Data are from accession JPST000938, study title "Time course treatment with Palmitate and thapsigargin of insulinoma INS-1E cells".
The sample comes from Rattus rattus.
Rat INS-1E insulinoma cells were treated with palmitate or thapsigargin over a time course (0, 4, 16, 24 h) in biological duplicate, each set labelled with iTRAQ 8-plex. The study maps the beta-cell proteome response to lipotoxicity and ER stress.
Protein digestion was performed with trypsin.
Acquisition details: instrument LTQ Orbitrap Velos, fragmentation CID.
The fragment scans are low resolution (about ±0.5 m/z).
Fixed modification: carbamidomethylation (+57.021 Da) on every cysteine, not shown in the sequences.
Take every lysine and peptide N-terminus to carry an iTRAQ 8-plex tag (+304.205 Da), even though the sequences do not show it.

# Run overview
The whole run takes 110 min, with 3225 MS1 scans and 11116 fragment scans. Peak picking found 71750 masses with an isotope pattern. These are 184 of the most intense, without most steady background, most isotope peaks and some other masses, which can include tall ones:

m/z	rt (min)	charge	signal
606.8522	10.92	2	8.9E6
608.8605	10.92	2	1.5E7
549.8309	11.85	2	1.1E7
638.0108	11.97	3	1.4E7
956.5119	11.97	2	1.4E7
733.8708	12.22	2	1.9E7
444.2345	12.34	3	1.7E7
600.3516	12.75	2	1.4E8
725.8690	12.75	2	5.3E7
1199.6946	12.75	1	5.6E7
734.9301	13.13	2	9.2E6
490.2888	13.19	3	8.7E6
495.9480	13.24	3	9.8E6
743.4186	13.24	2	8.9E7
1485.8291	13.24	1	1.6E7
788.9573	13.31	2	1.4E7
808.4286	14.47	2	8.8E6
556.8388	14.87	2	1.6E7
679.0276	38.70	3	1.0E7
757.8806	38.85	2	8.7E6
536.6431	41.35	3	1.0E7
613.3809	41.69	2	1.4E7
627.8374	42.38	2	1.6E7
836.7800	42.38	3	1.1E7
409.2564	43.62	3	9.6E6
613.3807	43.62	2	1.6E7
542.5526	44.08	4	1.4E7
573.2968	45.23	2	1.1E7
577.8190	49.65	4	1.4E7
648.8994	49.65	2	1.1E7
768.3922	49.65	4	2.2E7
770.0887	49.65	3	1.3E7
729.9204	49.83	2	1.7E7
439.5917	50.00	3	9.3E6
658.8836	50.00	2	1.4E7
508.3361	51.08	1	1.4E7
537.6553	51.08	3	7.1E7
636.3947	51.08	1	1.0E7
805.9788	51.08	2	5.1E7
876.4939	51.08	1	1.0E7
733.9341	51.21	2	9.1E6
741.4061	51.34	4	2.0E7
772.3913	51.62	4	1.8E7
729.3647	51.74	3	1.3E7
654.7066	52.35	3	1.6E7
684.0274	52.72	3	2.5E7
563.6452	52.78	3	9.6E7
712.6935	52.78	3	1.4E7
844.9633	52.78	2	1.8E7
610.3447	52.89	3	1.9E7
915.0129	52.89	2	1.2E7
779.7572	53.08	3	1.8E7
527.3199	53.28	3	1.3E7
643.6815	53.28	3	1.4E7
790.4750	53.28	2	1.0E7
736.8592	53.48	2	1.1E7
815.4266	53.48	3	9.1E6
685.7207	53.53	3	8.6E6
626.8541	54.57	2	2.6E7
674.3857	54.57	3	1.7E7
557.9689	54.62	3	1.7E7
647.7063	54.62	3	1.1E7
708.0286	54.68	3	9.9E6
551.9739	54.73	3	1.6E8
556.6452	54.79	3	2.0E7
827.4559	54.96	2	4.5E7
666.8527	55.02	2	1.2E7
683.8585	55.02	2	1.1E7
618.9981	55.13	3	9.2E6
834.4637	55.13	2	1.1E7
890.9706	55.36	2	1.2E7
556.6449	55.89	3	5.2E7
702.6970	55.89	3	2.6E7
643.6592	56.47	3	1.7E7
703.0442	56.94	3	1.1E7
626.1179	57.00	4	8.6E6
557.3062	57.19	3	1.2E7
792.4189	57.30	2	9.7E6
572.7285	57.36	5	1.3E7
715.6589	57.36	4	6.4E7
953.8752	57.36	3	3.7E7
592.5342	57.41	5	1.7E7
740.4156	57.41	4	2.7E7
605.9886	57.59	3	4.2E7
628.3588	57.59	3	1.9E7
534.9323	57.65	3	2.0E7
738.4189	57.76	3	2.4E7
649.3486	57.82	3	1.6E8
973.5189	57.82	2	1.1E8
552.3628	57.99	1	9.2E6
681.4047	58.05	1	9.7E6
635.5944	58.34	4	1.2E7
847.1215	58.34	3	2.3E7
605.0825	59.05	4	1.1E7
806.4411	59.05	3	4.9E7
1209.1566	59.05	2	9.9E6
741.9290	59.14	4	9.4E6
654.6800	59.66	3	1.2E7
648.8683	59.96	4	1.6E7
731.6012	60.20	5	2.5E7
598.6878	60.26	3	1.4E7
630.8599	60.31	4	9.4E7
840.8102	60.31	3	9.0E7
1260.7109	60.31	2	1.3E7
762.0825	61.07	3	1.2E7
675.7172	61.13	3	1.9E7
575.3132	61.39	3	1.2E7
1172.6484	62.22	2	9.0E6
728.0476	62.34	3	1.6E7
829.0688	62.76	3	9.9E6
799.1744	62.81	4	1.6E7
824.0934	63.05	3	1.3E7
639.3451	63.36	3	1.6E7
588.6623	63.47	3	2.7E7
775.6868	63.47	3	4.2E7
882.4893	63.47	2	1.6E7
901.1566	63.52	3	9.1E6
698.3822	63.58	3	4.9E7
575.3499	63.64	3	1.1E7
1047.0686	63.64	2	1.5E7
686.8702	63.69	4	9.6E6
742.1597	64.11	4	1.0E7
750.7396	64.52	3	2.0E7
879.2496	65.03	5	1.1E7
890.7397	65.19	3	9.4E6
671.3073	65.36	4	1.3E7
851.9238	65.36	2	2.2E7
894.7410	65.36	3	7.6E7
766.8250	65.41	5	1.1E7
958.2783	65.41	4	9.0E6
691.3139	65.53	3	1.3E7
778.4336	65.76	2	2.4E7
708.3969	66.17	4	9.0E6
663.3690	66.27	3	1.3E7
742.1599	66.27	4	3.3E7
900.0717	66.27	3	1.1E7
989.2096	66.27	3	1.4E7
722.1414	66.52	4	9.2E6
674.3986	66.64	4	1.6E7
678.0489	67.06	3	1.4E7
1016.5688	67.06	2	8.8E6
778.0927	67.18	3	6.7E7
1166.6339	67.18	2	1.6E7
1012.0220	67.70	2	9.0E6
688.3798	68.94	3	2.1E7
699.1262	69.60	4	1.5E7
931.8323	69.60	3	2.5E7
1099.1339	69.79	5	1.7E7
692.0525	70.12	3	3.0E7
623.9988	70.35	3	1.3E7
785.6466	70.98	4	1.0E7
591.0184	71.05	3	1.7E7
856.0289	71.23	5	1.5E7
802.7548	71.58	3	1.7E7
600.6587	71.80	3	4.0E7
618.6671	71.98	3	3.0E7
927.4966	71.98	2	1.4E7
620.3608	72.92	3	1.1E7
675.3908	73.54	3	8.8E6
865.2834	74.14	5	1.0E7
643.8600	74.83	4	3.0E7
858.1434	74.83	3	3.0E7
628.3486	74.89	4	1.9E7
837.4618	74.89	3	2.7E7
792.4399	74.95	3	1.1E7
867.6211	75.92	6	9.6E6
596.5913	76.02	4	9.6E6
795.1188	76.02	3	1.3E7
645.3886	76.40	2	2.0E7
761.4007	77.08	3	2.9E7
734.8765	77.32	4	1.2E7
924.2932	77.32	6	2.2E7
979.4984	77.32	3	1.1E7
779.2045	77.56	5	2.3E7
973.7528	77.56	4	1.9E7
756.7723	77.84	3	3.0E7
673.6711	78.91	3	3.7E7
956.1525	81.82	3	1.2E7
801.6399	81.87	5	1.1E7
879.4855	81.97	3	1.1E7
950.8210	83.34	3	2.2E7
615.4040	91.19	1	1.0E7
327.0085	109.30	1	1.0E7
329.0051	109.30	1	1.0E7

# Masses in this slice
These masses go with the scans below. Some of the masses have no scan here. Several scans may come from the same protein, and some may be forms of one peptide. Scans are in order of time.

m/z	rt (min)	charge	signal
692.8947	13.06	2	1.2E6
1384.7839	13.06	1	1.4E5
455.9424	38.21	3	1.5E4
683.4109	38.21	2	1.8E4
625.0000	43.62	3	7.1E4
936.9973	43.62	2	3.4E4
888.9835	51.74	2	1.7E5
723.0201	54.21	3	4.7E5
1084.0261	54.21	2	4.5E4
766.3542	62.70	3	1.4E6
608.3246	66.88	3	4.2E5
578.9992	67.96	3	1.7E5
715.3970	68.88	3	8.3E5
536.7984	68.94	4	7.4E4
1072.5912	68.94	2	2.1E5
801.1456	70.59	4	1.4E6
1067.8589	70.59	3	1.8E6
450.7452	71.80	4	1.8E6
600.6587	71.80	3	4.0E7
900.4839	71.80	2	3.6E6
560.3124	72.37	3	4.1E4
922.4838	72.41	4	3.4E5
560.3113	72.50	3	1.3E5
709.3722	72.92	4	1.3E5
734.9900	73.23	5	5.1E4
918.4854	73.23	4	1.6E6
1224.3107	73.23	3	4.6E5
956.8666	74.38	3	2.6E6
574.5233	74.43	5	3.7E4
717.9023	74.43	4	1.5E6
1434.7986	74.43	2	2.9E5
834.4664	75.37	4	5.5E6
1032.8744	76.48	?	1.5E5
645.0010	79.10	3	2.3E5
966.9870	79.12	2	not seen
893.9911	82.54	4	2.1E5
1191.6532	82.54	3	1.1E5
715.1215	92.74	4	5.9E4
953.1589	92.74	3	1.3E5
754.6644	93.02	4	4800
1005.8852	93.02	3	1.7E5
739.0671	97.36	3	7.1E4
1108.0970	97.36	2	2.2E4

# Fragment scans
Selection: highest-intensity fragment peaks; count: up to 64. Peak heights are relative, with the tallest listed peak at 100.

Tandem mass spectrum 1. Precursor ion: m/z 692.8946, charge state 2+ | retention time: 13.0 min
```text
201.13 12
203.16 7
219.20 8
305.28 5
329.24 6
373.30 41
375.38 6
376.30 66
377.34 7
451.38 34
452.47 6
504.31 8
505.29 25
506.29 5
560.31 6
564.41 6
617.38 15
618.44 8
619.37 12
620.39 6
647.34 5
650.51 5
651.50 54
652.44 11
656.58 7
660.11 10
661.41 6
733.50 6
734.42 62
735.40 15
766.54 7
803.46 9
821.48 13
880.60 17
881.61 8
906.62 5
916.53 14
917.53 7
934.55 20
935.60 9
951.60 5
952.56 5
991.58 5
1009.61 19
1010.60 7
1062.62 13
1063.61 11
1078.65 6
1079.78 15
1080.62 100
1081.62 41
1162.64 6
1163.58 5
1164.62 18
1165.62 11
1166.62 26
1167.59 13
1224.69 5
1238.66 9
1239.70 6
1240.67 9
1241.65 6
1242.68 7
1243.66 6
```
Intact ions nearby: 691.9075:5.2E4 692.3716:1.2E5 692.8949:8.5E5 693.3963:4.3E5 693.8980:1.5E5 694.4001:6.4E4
Interpretation: AENDSIK
How sure: 99%
Protein: Cytoplasmic polyadenylation element binding protein 4 (Cpeb4, A0A0G2K3Y6, Rattus norvegicus)
Marked peaks:
mz,ion
376.30,b1
734.42,b4
651.50,y3
451.38,y1
505.29,b2 or y6^2+
934.55,b6
1009.61,y6
880.60,y5
735.40,b4 M+1
916.53,b6-18
821.48,b5
619.37,b3
652.44,y3 M+1
935.60,b6 M+1
803.46,b5-18
881.61,y5 M+1
1010.60,y6 M+1
766.54,y4
377.34,b1 M+1
620.39,b3 M+1
452.47,y1 M+1
564.41,y2
906.62,a6
991.58,y6-18

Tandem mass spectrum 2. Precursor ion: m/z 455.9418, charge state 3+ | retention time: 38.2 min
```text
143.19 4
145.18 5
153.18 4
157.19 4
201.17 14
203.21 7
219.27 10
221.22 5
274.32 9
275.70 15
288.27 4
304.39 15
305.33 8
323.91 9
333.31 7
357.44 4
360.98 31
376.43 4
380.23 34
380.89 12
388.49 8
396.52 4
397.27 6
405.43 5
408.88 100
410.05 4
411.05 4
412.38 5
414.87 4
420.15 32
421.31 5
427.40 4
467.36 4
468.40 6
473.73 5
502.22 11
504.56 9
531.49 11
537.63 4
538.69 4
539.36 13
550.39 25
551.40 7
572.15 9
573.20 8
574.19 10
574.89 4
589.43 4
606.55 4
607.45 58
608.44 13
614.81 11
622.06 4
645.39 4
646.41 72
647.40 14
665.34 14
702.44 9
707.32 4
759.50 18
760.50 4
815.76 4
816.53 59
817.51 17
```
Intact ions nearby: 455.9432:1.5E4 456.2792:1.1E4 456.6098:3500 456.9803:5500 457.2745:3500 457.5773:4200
Interpretation: DPELGVK
How sure: 95%
Protein: Elongation factor Tu, mitochondrial (Tufm, P85834, Rattus norvegicus)
Marked peaks:
mz,ion
408.88,b5^2+
646.41,b3
816.53,b5
607.45,y3
380.23,b4^2+
420.15,b1
360.98,y4^2+
550.39,y2
759.50,b4
817.51,b5 M+1
304.39,y3^2+
275.70,y2^2+
647.40,b3 M+1
608.44,y3 M+1
323.91,b3^2+
551.40,y2 M+1
421.31,b1 M+1
589.43,y3-18
760.50,b4 M+1

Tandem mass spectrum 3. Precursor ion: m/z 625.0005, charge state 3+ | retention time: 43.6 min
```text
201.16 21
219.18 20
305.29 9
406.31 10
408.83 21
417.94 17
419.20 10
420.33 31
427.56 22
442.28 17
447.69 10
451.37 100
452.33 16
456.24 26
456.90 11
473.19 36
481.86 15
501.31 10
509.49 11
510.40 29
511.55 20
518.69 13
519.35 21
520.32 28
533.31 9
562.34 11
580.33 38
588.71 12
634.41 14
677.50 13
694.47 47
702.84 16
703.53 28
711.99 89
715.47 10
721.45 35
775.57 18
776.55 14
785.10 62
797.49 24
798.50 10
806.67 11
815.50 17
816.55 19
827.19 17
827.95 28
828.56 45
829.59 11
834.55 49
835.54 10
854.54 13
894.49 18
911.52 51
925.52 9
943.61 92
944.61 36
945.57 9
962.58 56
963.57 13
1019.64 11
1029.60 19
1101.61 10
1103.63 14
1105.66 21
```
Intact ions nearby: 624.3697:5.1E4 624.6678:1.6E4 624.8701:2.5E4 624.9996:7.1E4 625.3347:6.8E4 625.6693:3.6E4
Interpretation: TLDSLQGCNEK
How sure: 99%
Protein: RCG46046 (Astn1, A6ID38, Rattus norvegicus)
Marked peaks:
mz,ion
451.37,y1
711.99,b10^2+
962.58,b6
911.52,y5
834.55,b5
694.47,y3
580.33,y2
721.45,b4
510.40,b7^2+
520.32,y6^2+
456.24,y5^2+
408.83,b5-18^2+
519.35,b2
816.55,b5-18
894.49,y5-17
417.94,b5^2+
702.84,b10-18^2+
452.33,y1 M+1
481.86,b6^2+
634.41,b3
854.54,y4
963.57,b6 M+1
1019.64,b7
835.54,b5 M+1
501.31,b7-18^2+ or b2-18
406.31,b1

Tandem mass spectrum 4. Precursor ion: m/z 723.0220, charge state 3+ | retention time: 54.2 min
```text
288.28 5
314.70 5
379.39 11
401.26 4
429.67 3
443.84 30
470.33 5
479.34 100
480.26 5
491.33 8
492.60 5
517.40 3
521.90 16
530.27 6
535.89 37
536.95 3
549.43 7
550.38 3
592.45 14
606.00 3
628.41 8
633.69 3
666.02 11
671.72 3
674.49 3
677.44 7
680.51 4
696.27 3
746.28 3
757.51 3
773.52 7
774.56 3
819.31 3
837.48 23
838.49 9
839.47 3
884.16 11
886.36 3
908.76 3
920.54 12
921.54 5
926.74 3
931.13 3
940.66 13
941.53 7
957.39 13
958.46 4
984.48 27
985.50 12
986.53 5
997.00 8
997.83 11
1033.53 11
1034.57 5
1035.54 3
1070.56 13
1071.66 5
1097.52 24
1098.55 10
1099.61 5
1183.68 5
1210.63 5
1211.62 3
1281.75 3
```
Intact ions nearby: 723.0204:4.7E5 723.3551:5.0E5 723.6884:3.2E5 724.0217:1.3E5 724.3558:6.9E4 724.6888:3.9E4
Interpretation: GEHEEAILM[+15.9949]CM[+15.9949]EIIR
How sure: 99%
Protein: General transcription factor IIIC subunit 3 (Gtf3c3, D4A7Q9, Rattus norvegicus)
Marked peaks:
mz,ion
479.34,b6^2+
535.89,b7^2+
443.84,b5^2+
984.48,y7
1097.52,y8
837.48,y6
592.45,b8^2+
957.39,b6
1070.56,b7
940.66,b13^2+
985.50,y7 M+1
379.39,b4^2+
666.02,b9^2+
884.16,b12^2+
1098.55,y8 M+1
838.49,y6 M+1
491.33,b2
997.00,b14^2+
628.41,b3
677.44,y5
549.43,y8^2+
1210.63,y9
288.28,y2
314.70,b3^2+
1071.66,b7 M+1
1183.68,b8
958.46,b6 M+1
401.26,y3
757.51,b4
1211.62,y9 M+1
606.00,y9^2+
1281.75,y10

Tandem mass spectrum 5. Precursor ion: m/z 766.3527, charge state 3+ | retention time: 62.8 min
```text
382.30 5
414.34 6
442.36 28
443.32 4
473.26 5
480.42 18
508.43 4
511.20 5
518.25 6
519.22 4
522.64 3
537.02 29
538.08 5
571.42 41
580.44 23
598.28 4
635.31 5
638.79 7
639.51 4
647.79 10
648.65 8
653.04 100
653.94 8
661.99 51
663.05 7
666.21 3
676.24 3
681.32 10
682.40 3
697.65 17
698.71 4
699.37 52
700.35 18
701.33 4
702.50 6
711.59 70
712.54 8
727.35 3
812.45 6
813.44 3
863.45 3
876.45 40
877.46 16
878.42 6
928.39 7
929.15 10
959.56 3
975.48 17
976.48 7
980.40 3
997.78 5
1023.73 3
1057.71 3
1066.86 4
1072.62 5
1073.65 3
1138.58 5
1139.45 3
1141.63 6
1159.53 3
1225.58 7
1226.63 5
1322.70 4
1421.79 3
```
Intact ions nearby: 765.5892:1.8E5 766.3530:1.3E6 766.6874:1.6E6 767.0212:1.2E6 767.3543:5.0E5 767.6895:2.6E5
Interpretation: not identified

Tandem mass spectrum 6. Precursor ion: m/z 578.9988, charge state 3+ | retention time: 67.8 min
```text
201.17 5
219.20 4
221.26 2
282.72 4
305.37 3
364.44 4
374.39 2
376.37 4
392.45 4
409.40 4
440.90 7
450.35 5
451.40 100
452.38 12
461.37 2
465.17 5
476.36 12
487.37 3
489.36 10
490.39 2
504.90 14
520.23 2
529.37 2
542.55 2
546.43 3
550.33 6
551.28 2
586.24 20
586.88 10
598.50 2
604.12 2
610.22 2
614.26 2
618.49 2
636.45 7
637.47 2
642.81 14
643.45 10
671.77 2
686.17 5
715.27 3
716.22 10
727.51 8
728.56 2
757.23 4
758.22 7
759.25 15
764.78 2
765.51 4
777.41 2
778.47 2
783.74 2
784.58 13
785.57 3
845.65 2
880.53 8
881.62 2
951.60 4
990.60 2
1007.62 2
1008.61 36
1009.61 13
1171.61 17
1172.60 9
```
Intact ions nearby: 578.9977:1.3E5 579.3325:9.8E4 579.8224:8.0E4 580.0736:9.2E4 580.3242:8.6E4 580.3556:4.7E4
Interpretation: ALFEDAGYLK
How sure: 99%
Protein: BAI1-associated protein 3 (Baiap3, A0ABK0LCH6, Rattus norvegicus)
Marked peaks:
mz,ion
451.40,y1
1008.61,b7
586.24,b8^2+
1171.61,b8
642.81,b9^2+
504.90,b7^2+
1009.61,b7 M+1
784.58,y4
452.38,y1 M+1
476.36,b6^2+
489.36,b2
1172.60,b8 M+1
727.51,y3
880.53,b5
636.45,b3
440.90,b5^2+
550.33,y7^2+
376.37,b1
951.60,b6
765.51,b4
282.72,y2^2+
364.44,y3^2+
785.57,y4 M+1
546.43,y2-18
881.62,b5 M+1
728.56,y3 M+1
990.60,b7-18
461.37,a2
490.39,b2 M+1
637.47,b3 M+1

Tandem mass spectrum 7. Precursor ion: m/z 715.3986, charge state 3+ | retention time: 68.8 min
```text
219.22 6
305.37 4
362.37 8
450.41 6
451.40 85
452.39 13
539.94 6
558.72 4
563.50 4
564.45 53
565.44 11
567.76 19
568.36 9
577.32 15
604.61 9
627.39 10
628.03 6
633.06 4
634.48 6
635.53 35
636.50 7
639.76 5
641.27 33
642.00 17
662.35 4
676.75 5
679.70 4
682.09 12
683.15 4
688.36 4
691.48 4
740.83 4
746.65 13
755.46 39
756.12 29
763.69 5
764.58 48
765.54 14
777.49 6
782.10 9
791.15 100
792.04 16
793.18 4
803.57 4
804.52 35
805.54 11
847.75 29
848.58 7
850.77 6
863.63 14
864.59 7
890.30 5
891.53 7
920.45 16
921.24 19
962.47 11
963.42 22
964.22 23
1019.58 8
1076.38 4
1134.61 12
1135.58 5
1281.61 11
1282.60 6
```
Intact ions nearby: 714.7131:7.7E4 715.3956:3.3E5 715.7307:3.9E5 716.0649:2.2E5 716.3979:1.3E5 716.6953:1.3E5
Interpretation: GSQGGLSQDFVEALK
How sure: 99%
Protein: Probable D-lactate dehydrogenase, mitochondrial (Ldhd, A0A0G2K1W9, Rattus norvegicus)
Marked peaks:
mz,ion
791.15,b13^2+
451.40,y1
564.45,y2
764.58,y4
755.46,b12^2+
635.53,y3
804.52,b6
641.27,b10^2+
756.12,y11^2+
847.75,b14^2+
567.76,b9^2+
577.32,b3
765.54,y4 M+1
863.63,y5
746.65,b12-18^2+ or y4-18
452.39,y1 M+1
682.09,b11-18^2+
1134.61,b9
1281.61,b10
565.44,y2 M+1
805.54,b6 M+1
627.39,y8^2+
782.10,b13-18^2+
362.37,b1
1019.58,b8
636.50,y3 M+1
891.53,b7
864.59,y5 M+1
1282.60,b10 M+1
634.48,b4
1135.58,b9 M+1
563.50,y7^2+
691.48,b5

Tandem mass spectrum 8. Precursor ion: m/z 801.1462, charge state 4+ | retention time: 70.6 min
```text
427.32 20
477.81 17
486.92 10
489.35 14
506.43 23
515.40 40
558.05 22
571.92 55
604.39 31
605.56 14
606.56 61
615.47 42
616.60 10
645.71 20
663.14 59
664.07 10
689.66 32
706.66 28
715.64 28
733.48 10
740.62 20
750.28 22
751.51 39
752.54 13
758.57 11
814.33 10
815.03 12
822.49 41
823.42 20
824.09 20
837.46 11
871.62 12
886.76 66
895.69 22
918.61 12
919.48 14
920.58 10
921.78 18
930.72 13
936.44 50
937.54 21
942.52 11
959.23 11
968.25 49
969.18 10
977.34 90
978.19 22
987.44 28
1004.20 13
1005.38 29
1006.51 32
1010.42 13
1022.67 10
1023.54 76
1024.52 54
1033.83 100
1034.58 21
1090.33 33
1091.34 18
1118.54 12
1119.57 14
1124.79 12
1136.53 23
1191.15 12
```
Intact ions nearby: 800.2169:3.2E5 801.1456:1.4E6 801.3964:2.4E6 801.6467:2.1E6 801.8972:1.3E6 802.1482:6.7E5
Interpretation: GHADSVTGLSLSSEGSYLLSNAM[+15.9949]DNTVR
How sure: 99%
Protein: U5 small nuclear ribonucleoprotein 40 kDa protein (Snrnp40, D4A944, Rattus norvegicus)
Marked peaks:
mz,ion
1033.83,b18^2+
977.34,b17^2+
1023.54,y9
886.76,y16^2+ or b16-18^2+
571.92,b9^2+
1024.52,y9 M+1
936.44,y8
968.25,b17-18^2+
615.47,b10^2+
822.49,y7
515.40,b8^2+
751.51,y6
1090.33,b19^2+
1006.51,y9-17
604.39,y5
715.64,b12^2+
1136.53,y10
895.69,b16^2+
937.54,y8 M+1
919.48,y8-17
489.35,y4
1119.57,y10-17
605.56,y5 M+1
930.72,y17^2+
752.54,y6 M+1
871.62,b6
486.92,b7^2+
920.58,y8-17 M+1

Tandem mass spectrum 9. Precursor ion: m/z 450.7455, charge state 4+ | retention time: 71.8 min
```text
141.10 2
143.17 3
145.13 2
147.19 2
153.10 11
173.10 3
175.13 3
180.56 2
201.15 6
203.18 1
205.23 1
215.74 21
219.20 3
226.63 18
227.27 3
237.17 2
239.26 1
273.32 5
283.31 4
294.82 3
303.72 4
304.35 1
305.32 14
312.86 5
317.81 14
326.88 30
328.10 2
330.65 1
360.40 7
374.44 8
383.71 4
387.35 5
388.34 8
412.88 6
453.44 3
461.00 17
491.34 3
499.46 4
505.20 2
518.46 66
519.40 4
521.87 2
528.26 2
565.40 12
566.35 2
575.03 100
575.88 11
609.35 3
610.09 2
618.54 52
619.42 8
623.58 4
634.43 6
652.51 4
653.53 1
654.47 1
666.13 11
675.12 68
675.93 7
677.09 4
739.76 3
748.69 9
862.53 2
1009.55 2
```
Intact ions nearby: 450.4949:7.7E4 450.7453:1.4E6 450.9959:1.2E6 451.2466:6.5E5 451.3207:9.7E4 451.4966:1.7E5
Interpretation: M[+15.9949]LSLDFLDDVRR
How sure: 99%
Protein: Signal peptidase complex catalytic subunit SEC11A (Sec11a, P42667, Rattus norvegicus)
Marked peaks:
mz,ion
575.03,y9^2+
675.12,y11^2+
518.46,y8^2+
618.54,y10^2+
326.88,b3^2+
215.74,y3^2+
226.63,b1^2+
461.00,y7^2+
565.40,b2
666.13,y11-18^2+
634.43,b3-18
387.35,y6^2+
273.32,y4^2+
652.51,b3
175.13,y1
862.53,b5-18
566.35,b2 M+1
653.53,b3 M+1

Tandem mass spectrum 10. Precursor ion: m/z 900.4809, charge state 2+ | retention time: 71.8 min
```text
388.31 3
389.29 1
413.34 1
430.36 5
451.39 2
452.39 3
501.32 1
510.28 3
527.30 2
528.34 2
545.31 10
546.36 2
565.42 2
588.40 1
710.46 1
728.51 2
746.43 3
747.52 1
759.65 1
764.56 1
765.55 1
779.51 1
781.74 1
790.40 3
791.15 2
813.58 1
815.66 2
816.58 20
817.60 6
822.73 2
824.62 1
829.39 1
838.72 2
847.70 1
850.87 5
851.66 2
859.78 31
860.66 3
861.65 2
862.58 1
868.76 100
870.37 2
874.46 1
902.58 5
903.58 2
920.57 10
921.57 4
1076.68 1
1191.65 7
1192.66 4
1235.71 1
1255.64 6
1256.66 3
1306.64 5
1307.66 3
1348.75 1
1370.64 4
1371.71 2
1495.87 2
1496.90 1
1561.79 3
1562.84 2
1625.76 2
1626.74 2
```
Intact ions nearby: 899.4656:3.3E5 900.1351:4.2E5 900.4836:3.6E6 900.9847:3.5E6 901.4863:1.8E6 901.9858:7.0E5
Interpretation: M[+15.9949]LSLDFLDDVRR
How sure: 90%
Protein: Signal peptidase complex catalytic subunit SEC11A (Sec11a, P42667, Rattus norvegicus)
Marked peaks:
mz,ion
920.57,y7
545.31,y4
1255.64,b8
902.58,y7-18
430.36,y3
921.57,y7 M+1
1370.64,b9
452.39,b1
1256.66,b8 M+1
527.30,y4-18
1371.71,b9 M+1
546.36,y4 M+1

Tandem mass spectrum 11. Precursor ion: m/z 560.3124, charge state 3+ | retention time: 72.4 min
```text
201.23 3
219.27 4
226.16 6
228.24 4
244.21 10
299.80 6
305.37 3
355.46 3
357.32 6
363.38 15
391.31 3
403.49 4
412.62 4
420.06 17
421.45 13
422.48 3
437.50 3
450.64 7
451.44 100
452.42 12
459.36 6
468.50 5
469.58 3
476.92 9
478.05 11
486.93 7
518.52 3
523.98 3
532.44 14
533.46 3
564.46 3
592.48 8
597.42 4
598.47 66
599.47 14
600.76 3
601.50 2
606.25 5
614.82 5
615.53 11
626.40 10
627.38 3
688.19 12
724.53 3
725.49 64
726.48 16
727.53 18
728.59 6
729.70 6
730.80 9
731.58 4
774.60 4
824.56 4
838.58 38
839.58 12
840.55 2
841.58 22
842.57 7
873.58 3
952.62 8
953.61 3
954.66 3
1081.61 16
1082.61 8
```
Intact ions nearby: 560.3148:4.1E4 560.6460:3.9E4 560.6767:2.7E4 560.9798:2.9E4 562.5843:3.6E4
Interpretation: FADSLNEFK
How sure: 99%
Protein: Rho GTPase-activating protein 26 (Arhgap26, A0A8I6APL5, Rattus norvegicus)
Marked peaks:
mz,ion
451.44,y1
598.47,y2
725.49,b4
838.58,b5
841.58,y4
727.53,y3
420.06,b5^2+
726.48,b4 M+1
1081.61,b7
363.38,b4^2+
532.44,b7-18^2+
599.47,y2 M+1
421.45,y4^2+
839.58,b5 M+1
478.05,y5^2+
476.92,b6^2+
952.62,b6
1082.61,b7 M+1
842.57,y4 M+1
728.59,y3 M+1
299.80,y2^2+
824.56,y4-17
953.61,b6 M+1

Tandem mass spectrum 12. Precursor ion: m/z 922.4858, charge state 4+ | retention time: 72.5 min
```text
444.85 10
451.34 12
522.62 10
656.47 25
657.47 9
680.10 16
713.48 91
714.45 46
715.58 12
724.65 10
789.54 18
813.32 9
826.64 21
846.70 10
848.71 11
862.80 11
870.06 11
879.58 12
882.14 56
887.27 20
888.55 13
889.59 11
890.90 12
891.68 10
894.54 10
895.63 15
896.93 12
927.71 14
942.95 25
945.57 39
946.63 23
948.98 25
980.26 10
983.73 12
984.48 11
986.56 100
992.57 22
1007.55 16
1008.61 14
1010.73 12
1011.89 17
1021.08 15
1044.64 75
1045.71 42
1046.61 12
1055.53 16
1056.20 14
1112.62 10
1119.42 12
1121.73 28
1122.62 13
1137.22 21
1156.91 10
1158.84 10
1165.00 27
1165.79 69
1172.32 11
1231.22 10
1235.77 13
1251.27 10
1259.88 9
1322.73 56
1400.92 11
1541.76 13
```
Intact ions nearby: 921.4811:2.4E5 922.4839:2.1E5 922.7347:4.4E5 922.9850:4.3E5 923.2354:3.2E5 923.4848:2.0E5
Interpretation: EVAGQVGVPLQDLM[+15.9949]VRNDSP[+15.9949]CGTTIGPILASR
How sure: 30%
Lower-ranked matches: EVAGQVGVP[+15.9949]LQDLMVRNDSP[+15.9949]CGTTIGPILASR, 5%; other, 65%
Same sequence; the site is what is uncertain.
Protein: Aspartyl aminopeptidase (Dnpep, A6JW17, Rattus norvegicus), if the peptide is right
Marked peaks for the first candidate:
mz,ion
713.48,y7
1044.64,b8
882.14,y24^3+
714.45,y7 M+1
1045.71,b8 M+1
945.57,b7
1121.73,b18^2+
656.47,y6
946.63,b7 M+1
826.64,y8
789.54,b5
680.10,y13^2+
927.71,y9
888.55,b6
1112.62,b18-18^2+
657.47,y6 M+1

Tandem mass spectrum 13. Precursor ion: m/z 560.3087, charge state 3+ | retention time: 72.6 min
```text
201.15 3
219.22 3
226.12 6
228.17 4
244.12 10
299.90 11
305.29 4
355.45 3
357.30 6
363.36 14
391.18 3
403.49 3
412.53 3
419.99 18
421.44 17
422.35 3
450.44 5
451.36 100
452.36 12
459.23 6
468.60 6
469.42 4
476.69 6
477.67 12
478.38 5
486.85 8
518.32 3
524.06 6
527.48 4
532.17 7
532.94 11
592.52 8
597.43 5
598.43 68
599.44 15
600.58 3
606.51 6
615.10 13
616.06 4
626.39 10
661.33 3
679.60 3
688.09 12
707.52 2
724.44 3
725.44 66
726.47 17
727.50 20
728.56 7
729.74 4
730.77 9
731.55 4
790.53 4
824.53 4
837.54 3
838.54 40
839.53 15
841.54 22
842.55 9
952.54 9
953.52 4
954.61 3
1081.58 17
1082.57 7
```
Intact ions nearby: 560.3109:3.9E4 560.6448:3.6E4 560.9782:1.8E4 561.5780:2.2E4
The same precursor as scan 11 and at about the same time. Shared peaks include that scan's b7, y1, y2, y2^2+, y3, y4, y4^2+ and y5^2+.
Interpretation: FADSLNEFK
How sure: 90%
Protein: Rho GTPase-activating protein 26 (Arhgap26, A0A8I6APL5, Rattus norvegicus)
Marked peaks:
mz,ion
451.36,y1
598.43,y2
725.44,b4
838.54,b5
841.54,y4
727.50,y3
419.99,b5^2+
421.44,y4^2+
726.47,b4 M+1
1081.58,b7
839.53,b5 M+1
599.44,y2 M+1
363.36,b4^2+
615.10,b8^2+
477.67,y5^2+
299.90,y2^2+
952.54,b6
842.55,y4 M+1
1082.57,b7 M+1
728.56,y3 M+1
953.52,b6 M+1
824.53,y4-17

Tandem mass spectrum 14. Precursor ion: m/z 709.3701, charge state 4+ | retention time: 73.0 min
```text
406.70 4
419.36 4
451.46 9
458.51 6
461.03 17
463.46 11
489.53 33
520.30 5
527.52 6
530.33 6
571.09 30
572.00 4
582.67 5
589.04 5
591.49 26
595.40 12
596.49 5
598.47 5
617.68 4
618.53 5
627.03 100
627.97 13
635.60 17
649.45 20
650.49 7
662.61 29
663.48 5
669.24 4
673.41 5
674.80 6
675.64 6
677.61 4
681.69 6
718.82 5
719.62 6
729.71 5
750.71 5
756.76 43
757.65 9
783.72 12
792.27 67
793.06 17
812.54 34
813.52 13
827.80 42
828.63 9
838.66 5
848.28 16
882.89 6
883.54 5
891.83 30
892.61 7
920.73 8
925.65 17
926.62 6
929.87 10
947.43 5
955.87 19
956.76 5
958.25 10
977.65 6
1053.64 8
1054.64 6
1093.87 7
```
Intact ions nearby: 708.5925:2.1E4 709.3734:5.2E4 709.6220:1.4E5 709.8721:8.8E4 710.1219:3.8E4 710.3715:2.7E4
Interpretation: NTEYLQQAALEEYGPDLHVALR
How sure: 99%
Protein: Sorting nexin 14 (Snx14, A0A8I6AT69, Rattus norvegicus)
Marked peaks:
mz,ion
792.27,y14^2+
756.76,y13^2+
827.80,y15^2+
812.54,b4
489.53,y9^2+
891.83,y16^2+
571.09,y10^2+
662.61,b9^2+
591.49,b7^2+
649.45,b3
955.87,y17^2+
925.65,b5
635.60,y11^2+
848.28,b12^2+
813.52,b4 M+1
595.40,y5
783.72,b11^2+
463.46,b5^2+
929.87,b13^2+
958.25,b14^2+
1053.64,b6
1093.87,y19^2+
650.49,b3 M+1
926.62,b5 M+1
458.51,y4
977.65,y9
1054.64,b6 M+1
596.49,y5 M+1
520.30,b2
419.36,b1

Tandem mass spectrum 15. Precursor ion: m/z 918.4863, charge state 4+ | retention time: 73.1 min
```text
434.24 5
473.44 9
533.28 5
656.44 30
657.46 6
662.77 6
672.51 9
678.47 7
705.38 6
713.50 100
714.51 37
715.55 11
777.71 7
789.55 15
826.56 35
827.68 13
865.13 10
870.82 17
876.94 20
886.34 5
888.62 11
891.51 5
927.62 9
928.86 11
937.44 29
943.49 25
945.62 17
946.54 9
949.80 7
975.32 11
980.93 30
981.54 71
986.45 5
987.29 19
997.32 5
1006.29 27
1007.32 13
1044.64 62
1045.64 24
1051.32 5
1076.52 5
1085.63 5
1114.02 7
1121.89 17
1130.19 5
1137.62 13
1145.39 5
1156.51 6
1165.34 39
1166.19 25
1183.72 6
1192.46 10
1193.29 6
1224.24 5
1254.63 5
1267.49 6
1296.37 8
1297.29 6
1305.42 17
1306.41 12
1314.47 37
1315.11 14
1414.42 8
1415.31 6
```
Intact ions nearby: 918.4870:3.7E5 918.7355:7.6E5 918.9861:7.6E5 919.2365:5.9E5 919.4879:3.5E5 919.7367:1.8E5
Interpretation: EVAGQVGVPLQDLM[+15.9949]VRNDSPCGTTIGPILASR
How sure: 99%
Protein: Aspartyl aminopeptidase (Dnpep, A6JW17, Rattus norvegicus)
Marked peaks:
mz,ion
713.50,y7
1044.64,b8
1165.34,b19^2+
714.51,y7 M+1
1314.47,y24^2+
826.56,y8
656.44,y6
1045.64,b8 M+1
945.62,b7
1305.42,y24-18^2+
1121.89,b18^2+
789.55,b5
827.68,y8 M+1
928.86,y26^3+
888.62,b6
946.54,b7 M+1
473.44,b7^2+
927.62,y9
1414.42,b24-18^2+
657.46,y6 M+1
533.28,b2
1145.39,y21^2+
1085.63,y11
434.24,b1

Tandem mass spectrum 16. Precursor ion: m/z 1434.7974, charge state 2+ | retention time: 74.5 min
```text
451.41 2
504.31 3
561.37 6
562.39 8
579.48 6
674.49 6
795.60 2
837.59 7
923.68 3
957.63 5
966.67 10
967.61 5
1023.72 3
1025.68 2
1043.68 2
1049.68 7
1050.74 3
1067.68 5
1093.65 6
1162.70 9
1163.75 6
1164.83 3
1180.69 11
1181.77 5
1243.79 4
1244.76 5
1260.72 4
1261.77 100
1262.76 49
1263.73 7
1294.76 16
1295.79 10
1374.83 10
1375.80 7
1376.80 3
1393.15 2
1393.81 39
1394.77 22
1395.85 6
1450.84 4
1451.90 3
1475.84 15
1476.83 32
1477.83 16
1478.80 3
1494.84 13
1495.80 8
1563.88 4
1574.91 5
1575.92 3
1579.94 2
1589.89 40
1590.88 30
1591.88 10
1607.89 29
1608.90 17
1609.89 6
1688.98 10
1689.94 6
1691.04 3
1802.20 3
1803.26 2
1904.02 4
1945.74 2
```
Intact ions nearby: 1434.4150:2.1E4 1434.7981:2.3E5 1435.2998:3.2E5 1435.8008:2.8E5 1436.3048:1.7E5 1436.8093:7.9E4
Interpretation: AQGLYETINVTIPAGIQTDQK
How sure: 99%
Protein: DnaJ homolog subfamily A member 3, mitochondrial (Dnaja3, A6K4R9, Rattus norvegicus)
Marked peaks:
mz,ion
1261.77,y9
1262.76,y9 M+1
1589.89,b12-18
1393.81,b10
1476.83,b11-18
1590.88,b12-18 M+1
1607.89,b12
1394.77,b10 M+1
1608.90,b12 M+1
1294.76,b9
1475.84,y11
1494.84,b11
1180.69,b8
1688.98,y13
966.67,b6
1295.79,b9 M+1
1374.83,y10
1162.70,b8-18
562.39,y2-17
1495.80,b11 M+1
837.59,b5
1049.68,b7-18
674.49,b4
1689.94,y13 M+1
1093.65,y7
579.48,y2
1181.77,b8 M+1
1067.68,b7
1244.76,y9-17
1574.91,y12
967.61,b6 M+1
1243.79,y9-18
1575.92,y12 M+1
923.68,y5
504.31,b2
1050.74,b7-18 M+1
1802.20,y14
451.41,y1
795.60,y4
1579.94,a12
1803.26,y14 M+1

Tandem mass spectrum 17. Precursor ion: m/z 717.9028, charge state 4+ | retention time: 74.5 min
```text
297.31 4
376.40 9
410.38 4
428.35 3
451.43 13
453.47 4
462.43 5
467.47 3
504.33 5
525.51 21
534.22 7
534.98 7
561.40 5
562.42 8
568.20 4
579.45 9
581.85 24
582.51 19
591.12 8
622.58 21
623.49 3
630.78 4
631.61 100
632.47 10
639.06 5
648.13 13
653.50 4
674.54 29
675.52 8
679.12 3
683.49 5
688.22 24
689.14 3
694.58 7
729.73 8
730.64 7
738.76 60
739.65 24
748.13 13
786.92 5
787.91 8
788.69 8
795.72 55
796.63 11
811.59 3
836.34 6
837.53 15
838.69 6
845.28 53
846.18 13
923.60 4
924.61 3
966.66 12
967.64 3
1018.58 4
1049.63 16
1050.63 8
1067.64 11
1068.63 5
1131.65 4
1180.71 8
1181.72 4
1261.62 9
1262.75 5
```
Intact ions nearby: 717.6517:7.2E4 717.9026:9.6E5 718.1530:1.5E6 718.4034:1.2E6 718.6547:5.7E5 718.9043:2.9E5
The same neutral mass as scan 16, in a different charge state and at about the same time. Shared peaks include that scan's b4, b5, b6, b7, b8, y1, y2 and y5.
Interpretation: AQGLYETINVTIPAGIQTDQK
How sure: 99%
Protein: DnaJ homolog subfamily A member 3, mitochondrial (Dnaja3, A6K4R9, Rattus norvegicus)
Marked peaks:
mz,ion
631.61,y9^2+
738.76,y11^2+
795.72,b12-18^2+ or y4
845.28,y13^2+
674.54,b4
688.22,y10^2+
1049.63,b7-18
837.53,b5
648.13,b9^2+
451.43,y1
748.13,b11^2+
966.66,b6
1067.64,b7
579.45,y2
376.40,b1
675.52,b4 M+1
729.73,y11-18^2+
787.91,y12^2+
562.42,y2-17
1180.71,b8
694.58,y3
838.69,b5 M+1
504.33,b2
1068.63,b7 M+1
561.40,b3
462.43,y5^2+
923.60,y5
1181.72,b8 M+1
679.12,y10-18^2+
967.64,b6 M+1

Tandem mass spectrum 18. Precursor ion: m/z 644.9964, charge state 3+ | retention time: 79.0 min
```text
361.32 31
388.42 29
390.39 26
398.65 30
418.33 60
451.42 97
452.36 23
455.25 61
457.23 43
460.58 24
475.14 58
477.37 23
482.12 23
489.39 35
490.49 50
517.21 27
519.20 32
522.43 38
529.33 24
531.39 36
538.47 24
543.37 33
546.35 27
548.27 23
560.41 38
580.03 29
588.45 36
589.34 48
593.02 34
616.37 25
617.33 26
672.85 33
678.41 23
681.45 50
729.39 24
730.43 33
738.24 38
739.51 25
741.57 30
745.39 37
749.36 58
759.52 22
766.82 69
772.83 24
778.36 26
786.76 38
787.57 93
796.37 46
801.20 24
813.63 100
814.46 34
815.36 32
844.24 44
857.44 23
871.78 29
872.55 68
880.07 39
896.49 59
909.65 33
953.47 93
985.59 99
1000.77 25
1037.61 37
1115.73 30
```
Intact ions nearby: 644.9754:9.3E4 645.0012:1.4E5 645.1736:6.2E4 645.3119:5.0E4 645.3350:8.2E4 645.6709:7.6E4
Interpretation: GLYSALAGFCDIGER
How sure: 99%
Protein: NAD(P)H pyrophosphatase NUDT13, mitochondrial (Nudt13, B2GV51, Rattus norvegicus)
Marked peaks:
mz,ion
953.47,y8
896.49,y7
749.36,y6
589.34,y5
880.07,b14^2+
786.76,y14^2+ or b12^2+
1037.61,b8
593.02,b9^2+
909.65,b6
672.85,b10^2+
519.20,b8^2+
361.32,y3
477.37,y8^2+

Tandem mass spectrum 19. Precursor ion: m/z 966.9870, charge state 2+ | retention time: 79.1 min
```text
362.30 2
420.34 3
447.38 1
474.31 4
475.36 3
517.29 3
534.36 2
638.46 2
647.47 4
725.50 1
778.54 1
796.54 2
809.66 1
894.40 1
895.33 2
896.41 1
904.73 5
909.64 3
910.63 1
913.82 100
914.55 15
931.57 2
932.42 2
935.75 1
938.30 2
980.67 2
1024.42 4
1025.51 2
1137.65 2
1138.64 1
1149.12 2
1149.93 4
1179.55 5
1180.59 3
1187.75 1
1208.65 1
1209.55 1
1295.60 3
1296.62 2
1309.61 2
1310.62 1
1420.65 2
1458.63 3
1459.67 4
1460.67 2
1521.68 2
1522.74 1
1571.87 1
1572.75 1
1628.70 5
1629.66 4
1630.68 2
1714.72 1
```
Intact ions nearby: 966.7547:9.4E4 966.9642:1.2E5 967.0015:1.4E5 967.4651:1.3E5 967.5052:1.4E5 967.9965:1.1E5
Interpretation: GLYSALAGFCDIGER
How sure: 99%
Protein: NAD(P)H pyrophosphatase NUDT13, mitochondrial (Nudt13, B2GV51, Rattus norvegicus)
Marked peaks:
mz,ion
1024.42,y9
1459.67,b11
474.31,y4
909.64,b6
1458.63,y13
1295.60,y12
796.54,b5
1460.67,b11 M+1
1137.65,y10
362.30,b1
638.46,b3
1296.62,y12 M+1
1025.51,y9 M+1
1138.64,y10 M+1
910.63,b6 M+1

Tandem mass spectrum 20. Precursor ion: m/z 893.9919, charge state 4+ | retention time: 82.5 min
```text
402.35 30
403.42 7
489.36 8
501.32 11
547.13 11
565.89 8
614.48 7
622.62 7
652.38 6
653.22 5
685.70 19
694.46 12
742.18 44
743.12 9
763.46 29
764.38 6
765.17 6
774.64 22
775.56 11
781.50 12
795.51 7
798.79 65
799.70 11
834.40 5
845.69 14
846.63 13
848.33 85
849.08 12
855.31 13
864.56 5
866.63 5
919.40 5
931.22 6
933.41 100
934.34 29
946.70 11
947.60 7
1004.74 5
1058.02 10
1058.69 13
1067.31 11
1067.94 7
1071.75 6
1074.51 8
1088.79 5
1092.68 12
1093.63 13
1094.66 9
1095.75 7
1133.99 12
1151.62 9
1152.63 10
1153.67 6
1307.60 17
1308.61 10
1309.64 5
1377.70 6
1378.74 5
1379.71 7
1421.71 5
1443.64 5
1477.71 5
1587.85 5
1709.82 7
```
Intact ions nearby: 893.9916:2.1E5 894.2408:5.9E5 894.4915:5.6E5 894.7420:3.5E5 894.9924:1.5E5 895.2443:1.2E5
Interpretation: VIRGPEDQAVLLVAVPDFSSTQTACLVNLR
How sure: 90%
Protein: DNA polymerase delta subunit 2 (Pold2, Q6AXY4, Rattus norvegicus)
Marked peaks:
mz,ion
933.41,b15^2+
848.33,b13^2+
798.79,b12^2+
742.18,b11^2+
402.35,y3
774.64,y6
685.70,b10^2+
845.69,y7
1093.63,y20-18^2+
855.31,y15^2+
501.32,y4
775.56,y6 M+1
946.70,y8
489.36,a2
1074.51,y9
947.60,y8 M+1
614.48,y5
403.42,y3 M+1
931.22,y17-18^2+
1071.75,b7

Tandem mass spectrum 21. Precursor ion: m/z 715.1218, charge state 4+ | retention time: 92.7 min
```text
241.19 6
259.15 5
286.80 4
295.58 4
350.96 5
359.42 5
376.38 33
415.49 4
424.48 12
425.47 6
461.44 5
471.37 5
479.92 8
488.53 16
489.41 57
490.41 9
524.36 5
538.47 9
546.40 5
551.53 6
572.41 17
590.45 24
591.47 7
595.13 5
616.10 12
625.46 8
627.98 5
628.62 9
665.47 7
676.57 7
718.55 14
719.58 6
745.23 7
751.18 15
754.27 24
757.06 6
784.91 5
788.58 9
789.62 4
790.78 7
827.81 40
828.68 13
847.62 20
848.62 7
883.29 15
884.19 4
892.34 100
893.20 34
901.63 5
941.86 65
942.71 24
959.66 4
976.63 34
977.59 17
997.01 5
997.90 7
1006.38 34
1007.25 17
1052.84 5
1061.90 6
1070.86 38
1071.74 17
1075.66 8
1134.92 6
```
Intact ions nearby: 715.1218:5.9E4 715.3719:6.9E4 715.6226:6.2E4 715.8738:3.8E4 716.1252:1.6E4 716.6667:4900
Interpretation: ALTQEEVEM[+15.9949]LYEEALYTVLHR
How sure: 99%
Protein: BAI1-associated protein 3 (Baiap3, A0ABK0LCH6, Rattus norvegicus)
Marked peaks:
mz,ion
892.34,y14^2+
941.86,y15^2+
489.41,b2
827.81,y13^2+
1070.86,y17^2+
976.63,b6
1006.38,y16^2+
376.38,b1
590.45,b3
754.27,y12^2+
847.62,b5
572.41,b3-18
977.59,b6 M+1
718.55,b4
424.48,b5^2+
616.10,y10^2+
490.41,b2 M+1
788.58,y6
538.47,b7^2+
625.46,y5
1075.66,b7
848.62,b5 M+1
591.47,b3 M+1
551.53,y9^2+
719.58,b4 M+1
524.36,y4
901.63,y7
461.44,a2
471.37,b2-18
789.62,y6 M+1
959.66,b6-17

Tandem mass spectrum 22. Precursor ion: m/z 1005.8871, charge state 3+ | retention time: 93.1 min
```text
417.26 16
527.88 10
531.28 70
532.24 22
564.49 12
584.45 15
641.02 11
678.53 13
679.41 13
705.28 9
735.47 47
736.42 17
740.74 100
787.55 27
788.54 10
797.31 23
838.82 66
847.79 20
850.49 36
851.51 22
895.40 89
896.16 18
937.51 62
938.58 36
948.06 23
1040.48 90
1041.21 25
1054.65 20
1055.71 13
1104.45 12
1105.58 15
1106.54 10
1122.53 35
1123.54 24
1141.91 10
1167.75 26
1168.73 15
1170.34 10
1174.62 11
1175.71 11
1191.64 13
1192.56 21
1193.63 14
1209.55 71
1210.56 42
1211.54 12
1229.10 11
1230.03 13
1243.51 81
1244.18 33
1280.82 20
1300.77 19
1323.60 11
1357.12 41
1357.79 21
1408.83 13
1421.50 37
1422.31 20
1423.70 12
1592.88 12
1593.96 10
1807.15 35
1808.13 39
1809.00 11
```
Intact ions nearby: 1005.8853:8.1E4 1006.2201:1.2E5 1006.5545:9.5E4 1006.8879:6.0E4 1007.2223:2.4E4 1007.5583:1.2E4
Interpretation: TLGPNPGLILQALTLSNASDGFNLER
How sure: 99%
Protein: Endoribonuclease Dicer (Dicer1, A6JER2, Rattus norvegicus)
Marked peaks:
mz,ion
740.74,b12^2+
1040.48,b18^2+
895.40,b15-18^2+
1243.51,b22^2+
1209.55,y11
531.28,y4
838.82,b14-18^2+
937.51,y8
735.47,y6
1210.56,y11 M+1
1357.12,b24^2+
1808.13,b15 M+1
1421.50,b25^2+
850.49,y7
938.58,y8 M+1
1807.15,b15
1122.53,y10
787.55,b5
1167.75,b9
1123.54,y10 M+1
797.31,b13^2+
532.24,y4 M+1
851.51,y7 M+1
1192.56,y11-17
847.79,b14^2+
1280.82,b10
1054.65,b8
736.42,y6 M+1
417.26,y3
1168.73,b9 M+1
584.45,b9^2+
1105.58,y10-17
1193.63,y11-17 M+1
1055.71,b8 M+1
1191.64,y11-18
678.53,y5
1408.83,b11
1592.88,b13
1423.70,y13
641.02,b10^2+
1593.96,b13 M+1
788.54,b5 M+1
527.88,b8^2+
1106.54,y10-17 M+1

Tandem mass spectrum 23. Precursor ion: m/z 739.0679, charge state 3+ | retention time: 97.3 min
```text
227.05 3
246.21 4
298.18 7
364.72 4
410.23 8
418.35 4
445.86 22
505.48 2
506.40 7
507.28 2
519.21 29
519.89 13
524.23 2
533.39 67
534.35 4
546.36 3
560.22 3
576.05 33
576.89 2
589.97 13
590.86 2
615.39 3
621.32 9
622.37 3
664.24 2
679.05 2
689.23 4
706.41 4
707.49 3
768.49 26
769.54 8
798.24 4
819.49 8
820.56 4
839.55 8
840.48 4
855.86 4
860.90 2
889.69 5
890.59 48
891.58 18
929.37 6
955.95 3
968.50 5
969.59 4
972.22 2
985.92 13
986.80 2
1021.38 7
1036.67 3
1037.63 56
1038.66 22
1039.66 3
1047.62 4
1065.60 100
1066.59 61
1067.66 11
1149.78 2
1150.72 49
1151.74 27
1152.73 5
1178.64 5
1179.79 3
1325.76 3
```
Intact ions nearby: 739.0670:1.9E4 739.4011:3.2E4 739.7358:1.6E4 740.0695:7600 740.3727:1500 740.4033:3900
Interpretation: LGACLAFLPEAFDFIAR
How sure: 99%
Protein: Deaminated glutathione amidase (Nit1, Q7TQ94, Rattus norvegicus)
Marked peaks:
mz,ion
1065.60,y9
533.39,y9^2+
1066.59,y9 M+1
1037.63,b7
1150.72,b8
890.59,b6
576.05,b8^2+
1151.74,b8 M+1
768.49,y6
445.86,b6^2+
1038.66,b7 M+1
891.58,b6 M+1
589.97,y10^2+
985.92,b15^2+
621.32,y5
819.49,b5
839.55,y7
410.23,b5^2+
769.54,y6 M+1
506.40,y4
968.50,y8
1178.64,y10
798.24,b12^2+
246.21,y2
969.59,y8 M+1
706.41,b4
1047.62,y9-18
840.48,y7 M+1
820.56,b5 M+1
418.35,b1
622.37,y5 M+1
615.39,b9-18^2+
546.36,b3
1179.79,y10 M+1
1325.76,y11
507.28,y4 M+1

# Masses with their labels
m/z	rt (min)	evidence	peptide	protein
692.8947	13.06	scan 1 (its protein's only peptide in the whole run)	AENDSIK	Cpeb4 (rests on one peptide)
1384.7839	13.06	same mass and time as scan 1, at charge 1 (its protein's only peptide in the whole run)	AENDSIK	Cpeb4 (rests on one peptide)
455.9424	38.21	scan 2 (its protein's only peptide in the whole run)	DPELGVK	Tufm (rests on one peptide)
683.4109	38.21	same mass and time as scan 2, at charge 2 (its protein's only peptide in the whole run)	DPELGVK	Tufm (rests on one peptide)
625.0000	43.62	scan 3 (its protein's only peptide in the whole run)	TLDSLQGCNEK	Astn1 (rests on one peptide)
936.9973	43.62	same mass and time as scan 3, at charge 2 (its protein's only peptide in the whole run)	TLDSLQGCNEK	Astn1 (rests on one peptide)
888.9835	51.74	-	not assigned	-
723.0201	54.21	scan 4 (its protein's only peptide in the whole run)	GEHEEAILM[+15.9949]CM[+15.9949]EIIR	Gtf3c3 (rests on one peptide)
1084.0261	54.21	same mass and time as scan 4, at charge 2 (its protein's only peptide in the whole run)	GEHEEAILM[+15.9949]CM[+15.9949]EIIR	Gtf3c3 (rests on one peptide)
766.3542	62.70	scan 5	not assigned	-
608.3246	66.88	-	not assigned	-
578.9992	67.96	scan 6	ALFEDAGYLK	Baiap3
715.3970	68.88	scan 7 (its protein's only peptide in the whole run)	GSQGGLSQDFVEALK	Ldhd (rests on one peptide)
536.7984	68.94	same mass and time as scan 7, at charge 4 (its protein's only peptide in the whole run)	GSQGGLSQDFVEALK	Ldhd (rests on one peptide)
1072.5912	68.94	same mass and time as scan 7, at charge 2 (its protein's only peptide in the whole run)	GSQGGLSQDFVEALK	Ldhd (rests on one peptide)
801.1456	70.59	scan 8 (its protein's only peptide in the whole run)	GHADSVTGLSLSSEGSYLLSNAM[+15.9949]DNTVR	Snrnp40 (rests on one peptide)
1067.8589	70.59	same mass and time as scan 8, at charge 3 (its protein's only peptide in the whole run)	GHADSVTGLSLSSEGSYLLSNAM[+15.9949]DNTVR	Snrnp40 (rests on one peptide)
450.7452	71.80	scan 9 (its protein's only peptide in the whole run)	M[+15.9949]LSLDFLDDVRR	Sec11a (rests on one peptide)
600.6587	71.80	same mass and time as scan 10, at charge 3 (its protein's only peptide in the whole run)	M[+15.9949]LSLDFLDDVRR	Sec11a (rests on one peptide)
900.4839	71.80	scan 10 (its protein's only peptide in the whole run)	M[+15.9949]LSLDFLDDVRR	Sec11a (rests on one peptide)
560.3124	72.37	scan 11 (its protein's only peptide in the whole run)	FADSLNEFK	Arhgap26 (rests on one peptide)
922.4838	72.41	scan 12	EVAGQVGVPLQDLM[+15.9949]VRNDSP[+15.9949]CGTTIGPILASR (only a guess)	Dnpep, if the peptide is right
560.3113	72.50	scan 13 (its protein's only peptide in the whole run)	FADSLNEFK	Arhgap26 (rests on one peptide)
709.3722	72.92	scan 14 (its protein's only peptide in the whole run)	NTEYLQQAALEEYGPDLHVALR	Snx14 (rests on one peptide)
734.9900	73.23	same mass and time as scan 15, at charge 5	EVAGQVGVPLQDLM[+15.9949]VRNDSPCGTTIGPILASR	Dnpep
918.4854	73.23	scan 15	EVAGQVGVPLQDLM[+15.9949]VRNDSPCGTTIGPILASR	Dnpep
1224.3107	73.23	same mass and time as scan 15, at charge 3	EVAGQVGVPLQDLM[+15.9949]VRNDSPCGTTIGPILASR	Dnpep
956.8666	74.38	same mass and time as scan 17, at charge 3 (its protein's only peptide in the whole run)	AQGLYETINVTIPAGIQTDQK	Dnaja3 (rests on one peptide)
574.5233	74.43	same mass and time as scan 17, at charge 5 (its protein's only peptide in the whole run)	AQGLYETINVTIPAGIQTDQK	Dnaja3 (rests on one peptide)
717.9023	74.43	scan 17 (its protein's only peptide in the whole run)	AQGLYETINVTIPAGIQTDQK	Dnaja3 (rests on one peptide)
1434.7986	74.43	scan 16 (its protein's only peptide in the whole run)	AQGLYETINVTIPAGIQTDQK	Dnaja3 (rests on one peptide)
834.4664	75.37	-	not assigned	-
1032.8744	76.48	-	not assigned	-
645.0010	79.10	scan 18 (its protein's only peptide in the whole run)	GLYSALAGFCDIGER	Nudt13 (rests on one peptide)
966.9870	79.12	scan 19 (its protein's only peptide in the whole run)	GLYSALAGFCDIGER	Nudt13 (rests on one peptide)
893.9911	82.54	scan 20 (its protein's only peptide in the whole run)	VIRGPEDQAVLLVAVPDFSSTQTACLVNLR	Pold2 (rests on one peptide)
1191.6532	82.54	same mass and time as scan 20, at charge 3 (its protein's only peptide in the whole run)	VIRGPEDQAVLLVAVPDFSSTQTACLVNLR	Pold2 (rests on one peptide)
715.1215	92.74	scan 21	ALTQEEVEM[+15.9949]LYEEALYTVLHR	Baiap3
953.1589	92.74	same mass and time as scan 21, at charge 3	ALTQEEVEM[+15.9949]LYEEALYTVLHR	Baiap3
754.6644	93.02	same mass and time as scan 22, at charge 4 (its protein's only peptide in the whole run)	TLGPNPGLILQALTLSNASDGFNLER	Dicer1 (rests on one peptide)
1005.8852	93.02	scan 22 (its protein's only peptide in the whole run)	TLGPNPGLILQALTLSNASDGFNLER	Dicer1 (rests on one peptide)
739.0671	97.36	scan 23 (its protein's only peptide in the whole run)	LGACLAFLPEAFDFIAR	Nit1 (rests on one peptide)
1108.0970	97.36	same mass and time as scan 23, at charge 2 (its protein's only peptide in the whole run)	LGACLAFLPEAFDFIAR	Nit1 (rests on one peptide)

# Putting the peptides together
- Scans 6 and 21: 2 peptides of BAI1-associated protein 3 (Baiap3, A0ABK0LCH6, Rattus norvegicus). These scans cover residues 93-113 and 1310-1319 of its 1405 residues.